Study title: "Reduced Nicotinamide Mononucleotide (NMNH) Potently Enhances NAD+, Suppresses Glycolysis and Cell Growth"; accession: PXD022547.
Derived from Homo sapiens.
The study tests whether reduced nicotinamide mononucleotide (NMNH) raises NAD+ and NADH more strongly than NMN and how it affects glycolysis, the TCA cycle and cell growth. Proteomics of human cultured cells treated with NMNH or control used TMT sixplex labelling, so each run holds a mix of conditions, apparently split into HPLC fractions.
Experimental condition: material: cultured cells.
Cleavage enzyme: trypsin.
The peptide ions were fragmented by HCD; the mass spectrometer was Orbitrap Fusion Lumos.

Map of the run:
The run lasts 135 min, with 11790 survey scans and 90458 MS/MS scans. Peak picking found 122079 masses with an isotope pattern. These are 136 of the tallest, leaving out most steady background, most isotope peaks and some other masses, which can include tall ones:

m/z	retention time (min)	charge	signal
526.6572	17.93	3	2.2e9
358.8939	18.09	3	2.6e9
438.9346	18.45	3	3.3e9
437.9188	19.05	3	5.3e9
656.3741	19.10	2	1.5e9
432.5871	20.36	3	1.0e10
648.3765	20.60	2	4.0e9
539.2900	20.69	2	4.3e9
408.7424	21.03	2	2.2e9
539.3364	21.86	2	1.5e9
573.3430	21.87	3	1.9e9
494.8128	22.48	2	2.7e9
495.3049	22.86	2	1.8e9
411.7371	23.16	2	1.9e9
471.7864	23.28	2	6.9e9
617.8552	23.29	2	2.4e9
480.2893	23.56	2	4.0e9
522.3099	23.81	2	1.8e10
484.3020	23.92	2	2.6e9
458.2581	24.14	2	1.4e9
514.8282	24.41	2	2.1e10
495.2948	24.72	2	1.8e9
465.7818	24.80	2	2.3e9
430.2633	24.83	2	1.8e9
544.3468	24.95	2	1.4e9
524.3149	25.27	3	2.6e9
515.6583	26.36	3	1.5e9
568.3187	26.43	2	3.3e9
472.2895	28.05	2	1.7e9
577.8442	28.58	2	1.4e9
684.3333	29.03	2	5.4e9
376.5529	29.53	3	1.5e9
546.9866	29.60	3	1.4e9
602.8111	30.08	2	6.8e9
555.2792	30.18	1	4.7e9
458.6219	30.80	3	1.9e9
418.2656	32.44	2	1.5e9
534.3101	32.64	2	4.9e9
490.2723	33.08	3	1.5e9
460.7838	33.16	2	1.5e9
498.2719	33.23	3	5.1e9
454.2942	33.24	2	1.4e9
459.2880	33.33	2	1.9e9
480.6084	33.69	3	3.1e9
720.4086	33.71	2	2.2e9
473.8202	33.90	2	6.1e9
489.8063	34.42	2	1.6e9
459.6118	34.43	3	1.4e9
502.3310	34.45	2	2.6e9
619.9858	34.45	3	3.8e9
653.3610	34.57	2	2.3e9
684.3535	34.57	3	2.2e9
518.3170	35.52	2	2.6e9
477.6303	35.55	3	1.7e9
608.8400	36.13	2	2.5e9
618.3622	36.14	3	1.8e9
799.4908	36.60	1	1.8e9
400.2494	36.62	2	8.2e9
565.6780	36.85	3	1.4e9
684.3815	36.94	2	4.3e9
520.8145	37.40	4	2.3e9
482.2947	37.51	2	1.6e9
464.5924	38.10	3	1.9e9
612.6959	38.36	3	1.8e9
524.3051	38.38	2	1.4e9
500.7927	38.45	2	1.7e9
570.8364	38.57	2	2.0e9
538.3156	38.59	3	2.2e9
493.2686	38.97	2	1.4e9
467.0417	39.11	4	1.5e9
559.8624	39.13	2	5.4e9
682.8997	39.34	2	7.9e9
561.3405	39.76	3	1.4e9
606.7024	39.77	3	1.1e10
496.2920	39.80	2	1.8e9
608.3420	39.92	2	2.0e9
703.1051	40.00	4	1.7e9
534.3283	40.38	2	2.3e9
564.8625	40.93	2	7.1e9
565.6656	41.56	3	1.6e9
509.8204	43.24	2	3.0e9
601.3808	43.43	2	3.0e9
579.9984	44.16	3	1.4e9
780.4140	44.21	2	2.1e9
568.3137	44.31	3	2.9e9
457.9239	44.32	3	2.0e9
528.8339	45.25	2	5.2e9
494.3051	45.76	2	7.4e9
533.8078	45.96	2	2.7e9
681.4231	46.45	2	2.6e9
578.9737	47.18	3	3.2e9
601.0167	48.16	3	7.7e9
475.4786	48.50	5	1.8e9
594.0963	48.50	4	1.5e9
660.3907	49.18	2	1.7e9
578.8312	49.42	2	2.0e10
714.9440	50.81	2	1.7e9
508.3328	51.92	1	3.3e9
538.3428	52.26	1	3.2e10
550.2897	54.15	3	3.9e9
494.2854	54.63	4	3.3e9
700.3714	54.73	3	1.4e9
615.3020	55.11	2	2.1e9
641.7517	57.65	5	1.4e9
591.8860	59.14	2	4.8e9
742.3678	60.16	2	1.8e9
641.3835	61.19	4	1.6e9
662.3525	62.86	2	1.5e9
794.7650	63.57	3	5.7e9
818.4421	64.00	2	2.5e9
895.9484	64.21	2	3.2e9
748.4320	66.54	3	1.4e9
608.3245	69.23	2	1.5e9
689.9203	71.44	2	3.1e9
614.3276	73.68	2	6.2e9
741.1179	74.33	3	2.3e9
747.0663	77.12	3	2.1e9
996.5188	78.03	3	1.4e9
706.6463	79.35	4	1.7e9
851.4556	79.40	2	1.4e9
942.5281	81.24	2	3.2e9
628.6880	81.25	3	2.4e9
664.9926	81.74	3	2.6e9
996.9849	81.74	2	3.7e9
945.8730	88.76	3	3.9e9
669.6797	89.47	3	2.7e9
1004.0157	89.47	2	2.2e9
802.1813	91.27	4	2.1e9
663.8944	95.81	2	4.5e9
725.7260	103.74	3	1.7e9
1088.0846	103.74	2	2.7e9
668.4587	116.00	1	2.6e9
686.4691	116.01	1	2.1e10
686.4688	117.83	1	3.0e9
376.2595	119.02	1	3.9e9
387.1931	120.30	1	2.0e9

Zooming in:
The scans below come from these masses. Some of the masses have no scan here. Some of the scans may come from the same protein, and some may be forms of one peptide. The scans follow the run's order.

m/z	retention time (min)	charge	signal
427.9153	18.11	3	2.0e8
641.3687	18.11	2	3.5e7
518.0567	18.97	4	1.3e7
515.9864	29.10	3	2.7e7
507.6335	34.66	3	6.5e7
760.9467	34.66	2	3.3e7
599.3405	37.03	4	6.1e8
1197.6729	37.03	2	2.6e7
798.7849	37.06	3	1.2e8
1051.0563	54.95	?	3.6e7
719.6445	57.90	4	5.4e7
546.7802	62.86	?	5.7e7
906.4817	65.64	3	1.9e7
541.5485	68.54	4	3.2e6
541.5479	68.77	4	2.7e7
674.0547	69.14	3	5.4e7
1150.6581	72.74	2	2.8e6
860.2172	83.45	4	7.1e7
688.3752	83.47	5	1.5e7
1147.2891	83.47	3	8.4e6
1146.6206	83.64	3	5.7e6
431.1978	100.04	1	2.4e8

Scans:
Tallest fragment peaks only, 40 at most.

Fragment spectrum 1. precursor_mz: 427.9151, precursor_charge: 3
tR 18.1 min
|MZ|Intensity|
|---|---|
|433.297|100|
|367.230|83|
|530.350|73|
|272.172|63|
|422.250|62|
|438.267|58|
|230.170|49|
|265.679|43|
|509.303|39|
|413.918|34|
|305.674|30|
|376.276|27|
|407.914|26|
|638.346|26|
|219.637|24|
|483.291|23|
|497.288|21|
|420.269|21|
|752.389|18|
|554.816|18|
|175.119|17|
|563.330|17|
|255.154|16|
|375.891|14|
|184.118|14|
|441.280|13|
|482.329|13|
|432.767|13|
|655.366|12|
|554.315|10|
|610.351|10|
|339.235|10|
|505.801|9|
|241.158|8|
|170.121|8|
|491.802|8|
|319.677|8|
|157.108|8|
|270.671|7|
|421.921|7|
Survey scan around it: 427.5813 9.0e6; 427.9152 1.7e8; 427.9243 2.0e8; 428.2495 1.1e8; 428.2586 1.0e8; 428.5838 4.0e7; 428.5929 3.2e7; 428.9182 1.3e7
Putative peptide: (tmt)-HAAENPGK(tmt) 99%
Peak assignments: {"184.118": "b1(2+)", "219.637": "b2(2+)", "230.170": "intact tag", "255.154": "b3(2+)", "265.679": "y3(2+)", "319.677": "b4(2+)", "339.235": "a1", "367.230": "b1", "376.276": "y1", "433.297": "y2", "438.267": "b2", "509.303": "b3", "530.350": "y3", "610.351": "a4", "638.346": "b4", "752.389": "b5"}

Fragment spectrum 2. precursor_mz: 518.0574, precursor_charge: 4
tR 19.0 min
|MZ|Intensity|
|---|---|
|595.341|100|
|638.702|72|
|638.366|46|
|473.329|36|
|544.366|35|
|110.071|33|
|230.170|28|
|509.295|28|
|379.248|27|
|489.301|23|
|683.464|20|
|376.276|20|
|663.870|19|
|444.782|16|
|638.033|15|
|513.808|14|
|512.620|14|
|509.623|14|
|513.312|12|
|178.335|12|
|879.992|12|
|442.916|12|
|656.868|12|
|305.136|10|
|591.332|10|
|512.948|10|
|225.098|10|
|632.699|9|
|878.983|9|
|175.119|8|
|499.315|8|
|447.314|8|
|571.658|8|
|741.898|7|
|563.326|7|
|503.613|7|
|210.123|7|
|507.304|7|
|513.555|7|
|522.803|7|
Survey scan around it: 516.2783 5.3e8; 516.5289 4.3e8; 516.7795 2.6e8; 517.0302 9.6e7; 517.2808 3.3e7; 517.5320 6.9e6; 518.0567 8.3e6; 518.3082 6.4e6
Putative peptide: (tmt)-K(tmt)TAEHTGEGRPAK(tmt) 99%
Peak assignments: {"110.071": "immonium H", "230.170": "intact tag", "376.276": "y1", "379.248": "y5(2+)", "444.782": "b4(2+)", "447.314": "y2", "513.312": "b5(2+)", "513.555": "prec-H2O(4+)", "513.808": "prec-H2O(4+) isotope", "522.803": "y8(2+)", "544.366": "y3", "591.332": "y9(2+)", "656.868": "b8(2+)", "741.898": "y12(2+)"}

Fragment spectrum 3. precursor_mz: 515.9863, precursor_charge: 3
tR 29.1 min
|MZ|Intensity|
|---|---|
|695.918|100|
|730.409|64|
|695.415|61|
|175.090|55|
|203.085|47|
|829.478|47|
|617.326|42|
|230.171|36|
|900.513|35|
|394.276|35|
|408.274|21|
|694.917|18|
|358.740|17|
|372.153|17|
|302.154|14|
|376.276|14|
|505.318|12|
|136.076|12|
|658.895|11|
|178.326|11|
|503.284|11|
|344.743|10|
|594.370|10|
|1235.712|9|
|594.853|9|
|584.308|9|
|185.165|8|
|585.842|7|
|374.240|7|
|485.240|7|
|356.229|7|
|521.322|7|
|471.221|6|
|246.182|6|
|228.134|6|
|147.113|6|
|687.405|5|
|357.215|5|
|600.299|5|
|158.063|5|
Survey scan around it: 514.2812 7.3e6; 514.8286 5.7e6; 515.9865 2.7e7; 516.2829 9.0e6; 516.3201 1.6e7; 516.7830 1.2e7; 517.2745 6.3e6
Putative peptide: (tmt)-EK(tmt)VPEEK(tmt) 99%
Peak assignments: {"230.171": "intact tag", "358.740": "b2(2+)", "376.276": "y1", "408.274": "b3(2+)", "505.318": "y2", "521.322": "b5(2+)", "585.842": "b6(2+)", "594.370": "y6(2+)"}

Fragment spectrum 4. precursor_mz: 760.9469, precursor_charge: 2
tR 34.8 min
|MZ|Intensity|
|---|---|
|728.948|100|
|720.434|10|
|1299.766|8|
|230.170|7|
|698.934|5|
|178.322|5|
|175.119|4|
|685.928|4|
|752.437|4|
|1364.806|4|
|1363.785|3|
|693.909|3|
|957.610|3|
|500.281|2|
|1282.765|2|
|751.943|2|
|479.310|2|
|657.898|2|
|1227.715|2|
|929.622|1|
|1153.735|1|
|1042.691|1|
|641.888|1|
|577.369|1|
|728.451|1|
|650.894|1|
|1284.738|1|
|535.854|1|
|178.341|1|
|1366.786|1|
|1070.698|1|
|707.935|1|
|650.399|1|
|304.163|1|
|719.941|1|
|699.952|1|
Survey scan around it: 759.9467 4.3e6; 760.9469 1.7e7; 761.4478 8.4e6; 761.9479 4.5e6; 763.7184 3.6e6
Putative peptide: (tmt)-GLK(tmt)AELM(ox)ER 90%
Peak assignments: {"175.119": "y1", "230.170": "intact tag", "304.163": "y2", "479.310": "b5(2+)", "500.281": "y4-CH4SO", "535.854": "b6(2+)", "728.948": "prec-CH4SO(2+)", "751.943": "prec-H2O(2+)", "752.437": "prec-NH3(2+)", "929.622": "a5", "957.610": "b5", "1070.698": "b6", "1153.735": "b7-CH4SO"}

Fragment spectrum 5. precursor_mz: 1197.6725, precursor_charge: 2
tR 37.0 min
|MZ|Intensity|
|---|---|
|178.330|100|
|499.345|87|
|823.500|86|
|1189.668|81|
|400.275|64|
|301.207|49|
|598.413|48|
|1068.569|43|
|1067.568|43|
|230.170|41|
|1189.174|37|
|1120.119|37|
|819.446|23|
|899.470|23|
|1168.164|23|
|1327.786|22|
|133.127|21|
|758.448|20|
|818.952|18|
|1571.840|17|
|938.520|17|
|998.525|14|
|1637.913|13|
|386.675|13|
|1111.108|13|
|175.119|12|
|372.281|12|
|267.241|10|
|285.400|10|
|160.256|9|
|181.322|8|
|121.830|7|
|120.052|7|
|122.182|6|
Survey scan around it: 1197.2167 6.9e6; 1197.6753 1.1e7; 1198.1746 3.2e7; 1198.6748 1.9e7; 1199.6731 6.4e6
Putative peptide: (tmt)-AVVVC(cam)PK(tmt)DEDYK(tmt)QR 99%
Peak assignments: {"175.119": "y1", "230.170": "intact tag", "301.207": "b1", "372.281": "a2", "400.275": "b2", "499.345": "b3", "598.413": "b4", "758.448": "b5", "818.952": "y9(2+)", "819.446": "y9(2+) isotope", "823.500": "y4", "938.520": "y5", "1067.568": "y6", "1068.569": "y6 isotope", "1327.786": "b8", "1571.840": "b10"}

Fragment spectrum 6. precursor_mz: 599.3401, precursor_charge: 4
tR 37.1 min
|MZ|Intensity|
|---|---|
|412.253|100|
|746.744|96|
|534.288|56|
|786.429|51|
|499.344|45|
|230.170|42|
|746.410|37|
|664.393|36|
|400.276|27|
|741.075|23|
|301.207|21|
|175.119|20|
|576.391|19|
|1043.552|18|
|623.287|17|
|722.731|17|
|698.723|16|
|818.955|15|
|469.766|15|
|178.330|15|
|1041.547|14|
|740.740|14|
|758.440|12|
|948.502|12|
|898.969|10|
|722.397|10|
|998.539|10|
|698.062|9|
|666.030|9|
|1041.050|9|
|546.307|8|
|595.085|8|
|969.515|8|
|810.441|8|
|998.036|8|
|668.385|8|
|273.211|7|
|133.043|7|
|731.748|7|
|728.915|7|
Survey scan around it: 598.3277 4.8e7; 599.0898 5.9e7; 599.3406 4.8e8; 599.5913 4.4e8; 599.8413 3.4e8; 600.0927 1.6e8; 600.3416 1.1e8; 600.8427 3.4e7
The same neutral mass as scan 5, at another charge and at about the same time. The peaks in common include that scan's b1, b2, b3, b5, y1 and y9(2+).
Putative peptide: (tmt)-AVVVC(cam)PK(tmt)DEDYK(tmt)QR 99%
Peak assignments: {"133.043": "immonium C(cam)", "175.119": "y1", "230.170": "intact tag", "273.211": "a1", "301.207": "b1", "400.276": "b2", "412.253": "y4(2+)", "469.766": "y5(2+)", "499.344": "b3", "534.288": "y6(2+)", "546.307": "y9(3+)", "595.085": "prec-NH3(4+)", "664.393": "b8(2+)", "698.062": "b12(3+)", "698.723": "y13(3+)", "728.915": "b9(2+)", "758.440": "b5", "786.429": "b10(2+)", "810.441": "y9-NH3(2+)", "818.955": "y9(2+)", "898.969": "y10(2+)", "948.502": "y11(2+)", "998.036": "y12(2+)", "998.539": "y12(2+) isotope"}

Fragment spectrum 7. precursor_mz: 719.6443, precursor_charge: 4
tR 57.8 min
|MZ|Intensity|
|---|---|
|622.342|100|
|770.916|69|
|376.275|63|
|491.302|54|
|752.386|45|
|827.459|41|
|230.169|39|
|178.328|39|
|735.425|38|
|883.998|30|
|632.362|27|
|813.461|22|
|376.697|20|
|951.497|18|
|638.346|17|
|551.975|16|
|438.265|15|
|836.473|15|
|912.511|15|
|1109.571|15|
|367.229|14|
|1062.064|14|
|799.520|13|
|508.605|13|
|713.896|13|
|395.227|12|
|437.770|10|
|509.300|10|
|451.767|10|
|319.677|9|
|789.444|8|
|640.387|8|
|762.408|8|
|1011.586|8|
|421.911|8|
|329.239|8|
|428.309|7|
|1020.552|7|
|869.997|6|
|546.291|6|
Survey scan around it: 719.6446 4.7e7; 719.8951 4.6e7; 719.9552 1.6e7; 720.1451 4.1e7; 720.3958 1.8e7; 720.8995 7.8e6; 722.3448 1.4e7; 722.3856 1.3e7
Compared with scan 1, this peptide measures about 1593.82 Da heavier. Recurring here: that scan's b1, b2, b3, b4, b4(2+), b5 and y1.
Putative peptide: (tmt)-HAAENPGK(tmt)YNILGTN(deam)TIMDK(tmt) 98%
Peak assignments: {"230.169": "intact tag", "319.677": "b4(2+)", "367.229": "b1", "376.275": "y1", "376.697": "b5(2+)", "421.911": "b8(3+)", "438.265": "b2", "491.302": "y2", "509.300": "b3", "551.975": "b11(3+)", "622.342": "y3", "632.362": "b8(2+)", "638.346": "b4", "713.896": "b9(2+)", "735.425": "y4", "752.386": "b5", "762.408": "b10-NH3(2+)", "770.916": "b10(2+)", "789.444": "int(PGK(tmt)YN)", "827.459": "b11(2+)", "836.473": "y5", "883.998": "b12(2+)", "912.511": "b13(2+)", "951.497": "y6", "1020.552": "b15(2+)", "1062.064": "b16-H2O(2+)", "1109.571": "y8"}

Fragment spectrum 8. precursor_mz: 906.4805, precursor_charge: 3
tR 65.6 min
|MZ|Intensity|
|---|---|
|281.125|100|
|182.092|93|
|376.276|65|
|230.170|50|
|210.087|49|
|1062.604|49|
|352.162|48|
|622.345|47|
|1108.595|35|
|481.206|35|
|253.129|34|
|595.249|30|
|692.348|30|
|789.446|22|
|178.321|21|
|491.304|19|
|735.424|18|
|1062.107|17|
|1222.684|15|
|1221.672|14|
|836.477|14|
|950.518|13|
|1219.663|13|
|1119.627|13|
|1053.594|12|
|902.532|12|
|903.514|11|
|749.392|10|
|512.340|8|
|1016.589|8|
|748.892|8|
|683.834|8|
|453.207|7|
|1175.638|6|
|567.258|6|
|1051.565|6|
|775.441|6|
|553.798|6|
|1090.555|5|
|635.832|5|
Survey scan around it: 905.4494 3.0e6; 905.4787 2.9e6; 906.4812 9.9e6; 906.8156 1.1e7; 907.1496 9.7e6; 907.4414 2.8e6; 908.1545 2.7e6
Relative to scan 7, the neutral mass is about 158.13 Da lighter. The peaks in common include scan 7's y1, y2, y3, y4 and y5.
Putative peptide: (tmt)-HAAENPGK(lac)YNILGTNTIMDK(tmt) 65% / something else 35%
Peak assignments: {"230.170": "intact tag", "376.276": "y1", "491.304": "y2", "553.798": "b8(2+)", "622.345": "y3", "683.834": "b10-NH3(2+)", "692.348": "b10(2+)", "735.424": "y4", "748.892": "b11(2+)", "749.392": "b11(2+) isotope", "836.477": "y5", "950.518": "y6", "1051.565": "y7", "1108.595": "y8", "1221.672": "y9", "1222.684": "y9 isotope"}

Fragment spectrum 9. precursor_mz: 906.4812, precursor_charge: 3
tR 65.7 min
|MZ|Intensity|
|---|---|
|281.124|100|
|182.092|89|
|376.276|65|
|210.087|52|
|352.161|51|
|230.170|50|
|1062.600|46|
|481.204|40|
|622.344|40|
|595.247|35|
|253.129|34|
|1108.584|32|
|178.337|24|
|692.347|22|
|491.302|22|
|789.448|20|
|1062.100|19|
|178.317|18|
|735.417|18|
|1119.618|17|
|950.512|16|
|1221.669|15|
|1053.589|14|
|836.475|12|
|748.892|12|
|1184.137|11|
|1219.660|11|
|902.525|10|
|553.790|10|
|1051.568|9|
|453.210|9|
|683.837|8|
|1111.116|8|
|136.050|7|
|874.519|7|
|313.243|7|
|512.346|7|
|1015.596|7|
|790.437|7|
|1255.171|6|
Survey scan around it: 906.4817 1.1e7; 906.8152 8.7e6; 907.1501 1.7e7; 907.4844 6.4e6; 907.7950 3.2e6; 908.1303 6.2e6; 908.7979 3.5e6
Compared with scan 7, the neutral mass is about 158.13 Da lighter. Shared peaks include that scan's y1, y2, y3, y4 and y5.
Putative peptide: (tmt)-HAAENPGK(lac)YNILGTNTIMDK(tmt) 65% / something else 35%
Peak assignments: {"230.170": "intact tag", "376.276": "y1", "491.302": "y2", "553.790": "b8(2+)", "622.344": "y3", "683.837": "b10-NH3(2+)", "692.347": "b10(2+)", "735.417": "y4", "748.892": "b11(2+)", "836.475": "y5", "950.512": "y6", "1051.568": "y7", "1108.584": "y8", "1221.669": "y9"}

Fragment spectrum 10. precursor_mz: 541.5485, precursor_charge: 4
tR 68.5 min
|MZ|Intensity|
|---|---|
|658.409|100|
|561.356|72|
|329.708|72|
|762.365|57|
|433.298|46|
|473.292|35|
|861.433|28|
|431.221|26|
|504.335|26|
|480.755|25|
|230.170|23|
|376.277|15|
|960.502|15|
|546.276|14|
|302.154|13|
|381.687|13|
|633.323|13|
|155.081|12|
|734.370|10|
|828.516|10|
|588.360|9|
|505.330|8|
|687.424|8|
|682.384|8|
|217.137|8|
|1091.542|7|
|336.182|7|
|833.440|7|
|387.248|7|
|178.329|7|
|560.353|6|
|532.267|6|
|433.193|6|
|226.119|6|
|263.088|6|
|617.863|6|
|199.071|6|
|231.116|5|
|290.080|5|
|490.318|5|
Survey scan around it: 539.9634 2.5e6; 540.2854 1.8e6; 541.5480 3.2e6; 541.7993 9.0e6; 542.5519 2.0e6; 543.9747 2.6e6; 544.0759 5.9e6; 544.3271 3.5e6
Putative peptide: K(tmt)DC(cam)EVVMMIGLPGAGK(tmt) 98%
Peak assignments: {"155.081": "int(PG)", "226.119": "int(PGA)", "230.170": "intact tag", "231.116": "int(VM)", "263.088": "int(MM)", "290.080": "int(C(cam)E)", "302.154": "int(MIG)", "329.708": "y5(2+)", "376.277": "y1", "381.687": "b4(2+)", "431.221": "b5(2+)", "433.193": "int(MMIG)", "433.298": "y2", "473.292": "b2", "480.755": "b6(2+)", "504.335": "y3", "546.276": "b7(2+)", "561.356": "y4", "633.323": "b3", "658.409": "y5", "734.370": "a4", "762.365": "b4", "828.516": "y7", "833.440": "a5", "861.433": "b5", "960.502": "b6", "1091.542": "b7"}

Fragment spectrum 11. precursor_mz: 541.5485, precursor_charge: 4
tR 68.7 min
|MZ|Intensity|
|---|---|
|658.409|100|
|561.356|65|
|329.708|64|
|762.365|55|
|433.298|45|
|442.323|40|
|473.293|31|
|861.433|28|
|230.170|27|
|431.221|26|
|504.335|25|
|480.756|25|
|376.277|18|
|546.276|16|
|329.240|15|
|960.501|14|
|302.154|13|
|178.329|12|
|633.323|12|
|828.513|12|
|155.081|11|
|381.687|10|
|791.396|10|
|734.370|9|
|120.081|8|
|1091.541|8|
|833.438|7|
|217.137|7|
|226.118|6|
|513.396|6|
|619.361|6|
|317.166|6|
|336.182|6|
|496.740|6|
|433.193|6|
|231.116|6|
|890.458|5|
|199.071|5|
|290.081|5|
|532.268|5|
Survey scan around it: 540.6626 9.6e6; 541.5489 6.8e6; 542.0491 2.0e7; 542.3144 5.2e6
Same precursor as scan 10 and at about the same time. The peaks in common include scan 10's b7(2+), y1, y2, y3, y4, y5, y5(2+) and y7.
Putative peptide: K(tmt)DC(cam)EVVMMIGLPGAGK(tmt) 95%
Peak assignments: {"155.081": "int(PG)", "226.118": "int(PGA)", "230.170": "intact tag", "231.116": "int(VM)", "290.081": "int(C(cam)E)", "302.154": "int(MIG)", "317.166": "b3(2+)", "329.708": "y5(2+)", "376.277": "y1", "381.687": "b4(2+)", "431.221": "b5(2+)", "433.193": "int(MMIG)", "433.298": "y2", "473.293": "b2", "480.756": "b6(2+)", "504.335": "y3", "546.276": "b7(2+)", "561.356": "y4", "633.323": "b3", "658.409": "y5", "734.370": "a4", "762.365": "b4", "828.513": "y7", "833.438": "a5", "861.433": "b5", "960.501": "b6", "1091.541": "b7"}

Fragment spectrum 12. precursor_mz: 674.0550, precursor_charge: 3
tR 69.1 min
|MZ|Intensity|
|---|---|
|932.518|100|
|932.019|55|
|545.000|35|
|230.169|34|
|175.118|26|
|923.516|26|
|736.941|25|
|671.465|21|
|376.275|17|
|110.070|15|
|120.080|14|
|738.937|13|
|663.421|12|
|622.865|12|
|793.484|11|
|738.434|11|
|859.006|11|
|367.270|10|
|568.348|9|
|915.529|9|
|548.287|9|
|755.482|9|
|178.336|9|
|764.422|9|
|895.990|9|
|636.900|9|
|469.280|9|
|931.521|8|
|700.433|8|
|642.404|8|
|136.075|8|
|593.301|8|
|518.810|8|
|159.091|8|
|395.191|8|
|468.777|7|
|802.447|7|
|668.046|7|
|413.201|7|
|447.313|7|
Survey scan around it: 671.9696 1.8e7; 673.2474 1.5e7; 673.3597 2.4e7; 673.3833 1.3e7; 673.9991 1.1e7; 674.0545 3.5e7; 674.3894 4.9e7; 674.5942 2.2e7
Putative peptide: (tmt)-LSDK(lac)GLK(tmt)AELMER 70% / something else 30%
Peak assignments: {"175.118": "y1", "230.169": "intact tag", "548.287": "y4", "636.900": "b7(2+)", "663.421": "b8-H2O(2+)", "668.046": "prec-H2O(3+)", "736.941": "b9(2+)", "738.434": "y10(2+)", "738.937": "y10(2+) isotope", "793.484": "b10(2+)", "802.447": "b5", "859.006": "b11(2+)", "915.529": "b6", "923.516": "b12(2+)"}

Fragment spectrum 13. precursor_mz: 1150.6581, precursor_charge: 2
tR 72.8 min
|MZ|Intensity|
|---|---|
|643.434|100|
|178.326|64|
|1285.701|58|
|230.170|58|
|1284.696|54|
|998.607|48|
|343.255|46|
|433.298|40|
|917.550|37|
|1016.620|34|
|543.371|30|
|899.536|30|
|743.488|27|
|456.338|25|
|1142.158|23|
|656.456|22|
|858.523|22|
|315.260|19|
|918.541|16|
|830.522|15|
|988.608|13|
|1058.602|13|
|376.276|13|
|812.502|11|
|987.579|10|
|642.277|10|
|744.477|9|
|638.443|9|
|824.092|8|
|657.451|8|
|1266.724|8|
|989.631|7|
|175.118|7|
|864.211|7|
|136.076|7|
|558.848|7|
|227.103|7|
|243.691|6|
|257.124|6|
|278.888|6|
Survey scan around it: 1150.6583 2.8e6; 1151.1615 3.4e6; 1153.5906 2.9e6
Putative peptide: (tmt)-IISLSSSVPEAESQPIGK(tmt) 99%
Peak assignments: {"227.103": "int(PE)", "230.170": "intact tag", "315.260": "a1", "343.255": "b1", "376.276": "y1", "433.298": "y2", "456.338": "b2", "543.371": "b3", "638.443": "b4-H2O", "642.277": "int(PEAESQ)", "643.434": "y4", "656.456": "b4", "743.488": "b5", "812.502": "b6-H2O", "830.522": "b6", "858.523": "y6", "899.536": "b7-H2O", "917.550": "b7", "998.607": "b8-H2O", "1016.620": "b8", "1058.602": "y8", "1142.158": "prec-NH3(2+)", "1284.696": "y10", "1285.701": "y10 isotope"}

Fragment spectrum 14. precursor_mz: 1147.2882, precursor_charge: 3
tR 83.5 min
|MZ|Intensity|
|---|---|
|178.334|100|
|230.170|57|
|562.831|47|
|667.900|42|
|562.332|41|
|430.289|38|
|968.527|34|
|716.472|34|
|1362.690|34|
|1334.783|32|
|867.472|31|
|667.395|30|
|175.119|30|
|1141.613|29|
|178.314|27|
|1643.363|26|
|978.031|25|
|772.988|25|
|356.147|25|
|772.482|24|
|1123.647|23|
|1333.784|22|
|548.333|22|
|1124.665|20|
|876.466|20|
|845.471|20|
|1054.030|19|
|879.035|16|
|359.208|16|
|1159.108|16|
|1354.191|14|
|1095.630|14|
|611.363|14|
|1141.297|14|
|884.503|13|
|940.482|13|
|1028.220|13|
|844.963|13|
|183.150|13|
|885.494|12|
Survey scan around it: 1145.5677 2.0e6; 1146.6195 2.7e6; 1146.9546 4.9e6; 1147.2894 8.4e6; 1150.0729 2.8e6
Putative peptide: (tmt)-EK(tmt)PYFPIPEEYTFIQNVPLEDRVR picked at isotope +2 85% / something else 15%
Peak assignments: {"175.119": "y1", "230.170": "intact tag", "356.147": "int(PEE)", "359.208": "b1", "430.289": "y3", "562.332": "b5(2+)", "562.831": "b5(2+) isotope", "667.395": "b7(2+)", "667.900": "b7(2+) isotope", "716.472": "b2", "844.963": "b10(2+)", "845.471": "b10(2+) isotope", "867.472": "y7-NH3", "884.503": "y7", "968.527": "b12-NH3(2+)", "1123.647": "b5", "1333.784": "b7", "1334.783": "b7 isotope"}

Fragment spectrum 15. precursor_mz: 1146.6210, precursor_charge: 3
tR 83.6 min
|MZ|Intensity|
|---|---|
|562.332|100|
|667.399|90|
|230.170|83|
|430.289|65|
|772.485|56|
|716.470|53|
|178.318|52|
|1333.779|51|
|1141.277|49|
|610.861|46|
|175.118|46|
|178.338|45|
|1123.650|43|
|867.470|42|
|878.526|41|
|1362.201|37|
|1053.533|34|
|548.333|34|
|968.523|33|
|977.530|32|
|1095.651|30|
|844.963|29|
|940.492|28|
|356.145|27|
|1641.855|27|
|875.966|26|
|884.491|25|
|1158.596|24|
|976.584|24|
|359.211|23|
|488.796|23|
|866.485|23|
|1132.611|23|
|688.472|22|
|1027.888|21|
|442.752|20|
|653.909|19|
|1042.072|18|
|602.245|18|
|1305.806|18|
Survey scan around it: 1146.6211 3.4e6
Putative peptide: (tmt)-EK(tmt)PYFPIPEEYTFIQNVPLEDRVR 90%
Peak assignments: {"175.118": "y1", "230.170": "intact tag", "356.145": "int(PEE)", "359.211": "b1", "430.289": "y3", "442.752": "y7(2+)", "488.796": "b4(2+)", "562.332": "b5(2+)", "610.861": "b6(2+)", "667.399": "b7(2+)", "688.472": "a2", "716.470": "b2", "844.963": "b10(2+)", "866.485": "y7-H2O", "867.470": "y7-NH3", "884.491": "y7", "968.523": "b12-NH3(2+)", "976.584": "b4", "1095.651": "a5", "1123.650": "b5", "1333.779": "b7"}

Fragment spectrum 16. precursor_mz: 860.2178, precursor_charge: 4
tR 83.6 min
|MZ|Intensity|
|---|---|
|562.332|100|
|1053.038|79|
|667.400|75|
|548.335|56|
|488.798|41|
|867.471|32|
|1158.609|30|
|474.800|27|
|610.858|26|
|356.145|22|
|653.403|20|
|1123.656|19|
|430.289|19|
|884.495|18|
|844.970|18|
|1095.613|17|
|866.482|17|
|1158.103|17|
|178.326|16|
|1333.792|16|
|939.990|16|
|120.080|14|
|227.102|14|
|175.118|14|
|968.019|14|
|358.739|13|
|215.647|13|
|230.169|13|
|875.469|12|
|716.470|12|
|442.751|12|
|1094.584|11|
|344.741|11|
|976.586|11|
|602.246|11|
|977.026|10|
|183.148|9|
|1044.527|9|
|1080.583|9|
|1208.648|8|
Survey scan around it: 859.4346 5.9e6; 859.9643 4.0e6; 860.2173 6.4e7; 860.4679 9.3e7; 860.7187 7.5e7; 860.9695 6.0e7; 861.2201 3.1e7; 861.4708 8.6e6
Same neutral mass as scan 15, in a different charge state and at about the same time. Recurring here: scan 15's b6(2+), b7, b7(2+), b10(2+), y1, y3, y7 and y7(2+).
Putative peptide: (tmt)-EK(tmt)PYFPIPEEYTFIQNVPLEDRVR 90%
Peak assignments: {"120.080": "immonium F", "175.118": "y1", "215.647": "y3(2+)", "227.102": "int(PE)", "230.169": "intact tag", "356.145": "int(PEE)", "358.739": "b2(2+)", "430.289": "y3", "442.751": "y7(2+)", "488.798": "b4(2+)", "562.332": "b5(2+)", "610.858": "b6(2+)", "667.400": "b7(2+)", "716.470": "b2", "844.970": "b10(2+)", "866.482": "y7-H2O", "867.471": "y7-NH3", "875.469": "y14(2+)", "884.495": "y7", "939.990": "y15(2+)", "968.019": "b12-H2O(2+)", "976.586": "b4", "977.026": "b12(2+)", "1044.527": "y17-NH3(2+)", "1053.038": "y17(2+)", "1080.583": "y9-NH3", "1123.656": "b5", "1158.103": "y19(2+)", "1158.609": "y19(2+) isotope", "1208.648": "y10-NH3", "1333.792": "b7"}

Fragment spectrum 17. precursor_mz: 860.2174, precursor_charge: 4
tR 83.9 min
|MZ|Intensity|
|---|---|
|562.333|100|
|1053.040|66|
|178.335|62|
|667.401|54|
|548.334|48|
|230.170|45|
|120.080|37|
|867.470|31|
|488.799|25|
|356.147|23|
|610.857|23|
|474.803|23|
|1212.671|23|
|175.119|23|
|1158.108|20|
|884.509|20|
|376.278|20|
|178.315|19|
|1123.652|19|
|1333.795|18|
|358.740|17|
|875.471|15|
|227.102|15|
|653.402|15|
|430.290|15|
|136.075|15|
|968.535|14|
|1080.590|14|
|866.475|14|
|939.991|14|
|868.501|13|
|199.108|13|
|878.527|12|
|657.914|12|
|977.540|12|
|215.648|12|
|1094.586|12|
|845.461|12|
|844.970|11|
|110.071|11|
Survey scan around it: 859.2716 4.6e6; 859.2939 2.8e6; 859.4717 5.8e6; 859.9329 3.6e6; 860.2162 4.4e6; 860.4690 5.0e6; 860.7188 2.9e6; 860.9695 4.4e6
The same neutral mass as scan 15, at another charge and at about the same time. Shared peaks include that scan's b5, b5(2+), b6(2+), b7, b7(2+), b10(2+), y1 and y3.
Putative peptide: (tmt)-EK(tmt)PYFPIPEEYTFIQNVPLEDRVR 90%
Peak assignments: {"120.080": "immonium F", "136.075": "immonium Y", "175.119": "y1", "199.108": "int(PE-CO)", "215.648": "y3(2+)", "227.102": "int(PE)", "230.170": "intact tag", "356.147": "int(PEE)", "358.740": "b2(2+)", "430.290": "y3", "488.799": "b4(2+)", "562.333": "b5(2+)", "610.857": "b6(2+)", "667.401": "b7(2+)", "844.970": "b10(2+)", "867.470": "y7-NH3", "875.471": "y14(2+)", "939.991": "y15(2+)", "1053.040": "y17(2+)", "1080.590": "y9-NH3", "1123.652": "b5", "1158.108": "y19(2+)", "1333.795": "b7"}

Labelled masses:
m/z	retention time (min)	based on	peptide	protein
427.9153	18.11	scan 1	(tmt)-HAAENPGK(tmt)	HNRNPU
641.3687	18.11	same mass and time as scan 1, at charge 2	(tmt)-HAAENPGK(tmt)	HNRNPU
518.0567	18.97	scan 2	(tmt)-K(tmt)TAEHTGEGRPAK(tmt)	COBL
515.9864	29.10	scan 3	(tmt)-EK(tmt)VPEEK(tmt)	COBL
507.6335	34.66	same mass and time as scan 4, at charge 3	(tmt)-GLK(tmt)AELM(ox)ER	HNRNPU
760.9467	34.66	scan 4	(tmt)-GLK(tmt)AELM(ox)ER	HNRNPU
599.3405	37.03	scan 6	(tmt)-AVVVC(cam)PK(tmt)DEDYK(tmt)QR	HNRNPU
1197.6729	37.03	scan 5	(tmt)-AVVVC(cam)PK(tmt)DEDYK(tmt)QR	HNRNPU
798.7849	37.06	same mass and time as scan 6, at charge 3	(tmt)-AVVVC(cam)PK(tmt)DEDYK(tmt)QR	HNRNPU
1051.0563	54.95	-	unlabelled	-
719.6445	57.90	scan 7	(tmt)-HAAENPGK(tmt)YNILGTN(deam)TIMDK(tmt)	HNRNPU
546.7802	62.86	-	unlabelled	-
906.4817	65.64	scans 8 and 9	(tmt)-HAAENPGK(lac)YNILGTNTIMDK(tmt) (uncertain)	HNRNPU, if the peptide is right
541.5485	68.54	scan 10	K(tmt)DC(cam)EVVMMIGLPGAGK(tmt)	HNRNPU
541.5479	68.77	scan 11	K(tmt)DC(cam)EVVMMIGLPGAGK(tmt)	HNRNPU
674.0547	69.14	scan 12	(tmt)-LSDK(lac)GLK(tmt)AELMER (uncertain)	HNRNPU, if the peptide is right
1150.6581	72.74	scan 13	(tmt)-IISLSSSVPEAESQPIGK(tmt)	COBL
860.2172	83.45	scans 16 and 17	(tmt)-EK(tmt)PYFPIPEEYTFIQNVPLEDRVR	HNRNPU
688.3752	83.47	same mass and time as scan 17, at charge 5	(tmt)-EK(tmt)PYFPIPEEYTFIQNVPLEDRVR	HNRNPU
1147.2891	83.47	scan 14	(tmt)-EK(tmt)PYFPIPEEYTFIQNVPLEDRVR picked at isotope +2	HNRNPU
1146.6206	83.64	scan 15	(tmt)-EK(tmt)PYFPIPEEYTFIQNVPLEDRVR	HNRNPU
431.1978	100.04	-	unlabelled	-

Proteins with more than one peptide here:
- Scans 1, 4, 5, 6, 7, 10, 11, 14, 15, 16 and 17: 6 peptides of Heterogeneous nuclear ribonucleoprotein U (HNRNPU, Q00839). These scans cover residues 29-37, 463-486, 495-510, 517-536 and 603-616 of its 825 residues. Scans 8, 9 and 12 may belong here too.
- Scans 2, 3 and 13: 3 peptides of Protein cordon-bleu (COBL, O75128). These scans cover residues 136-142, 749-766 and 1128-1140 of its 1261 residues.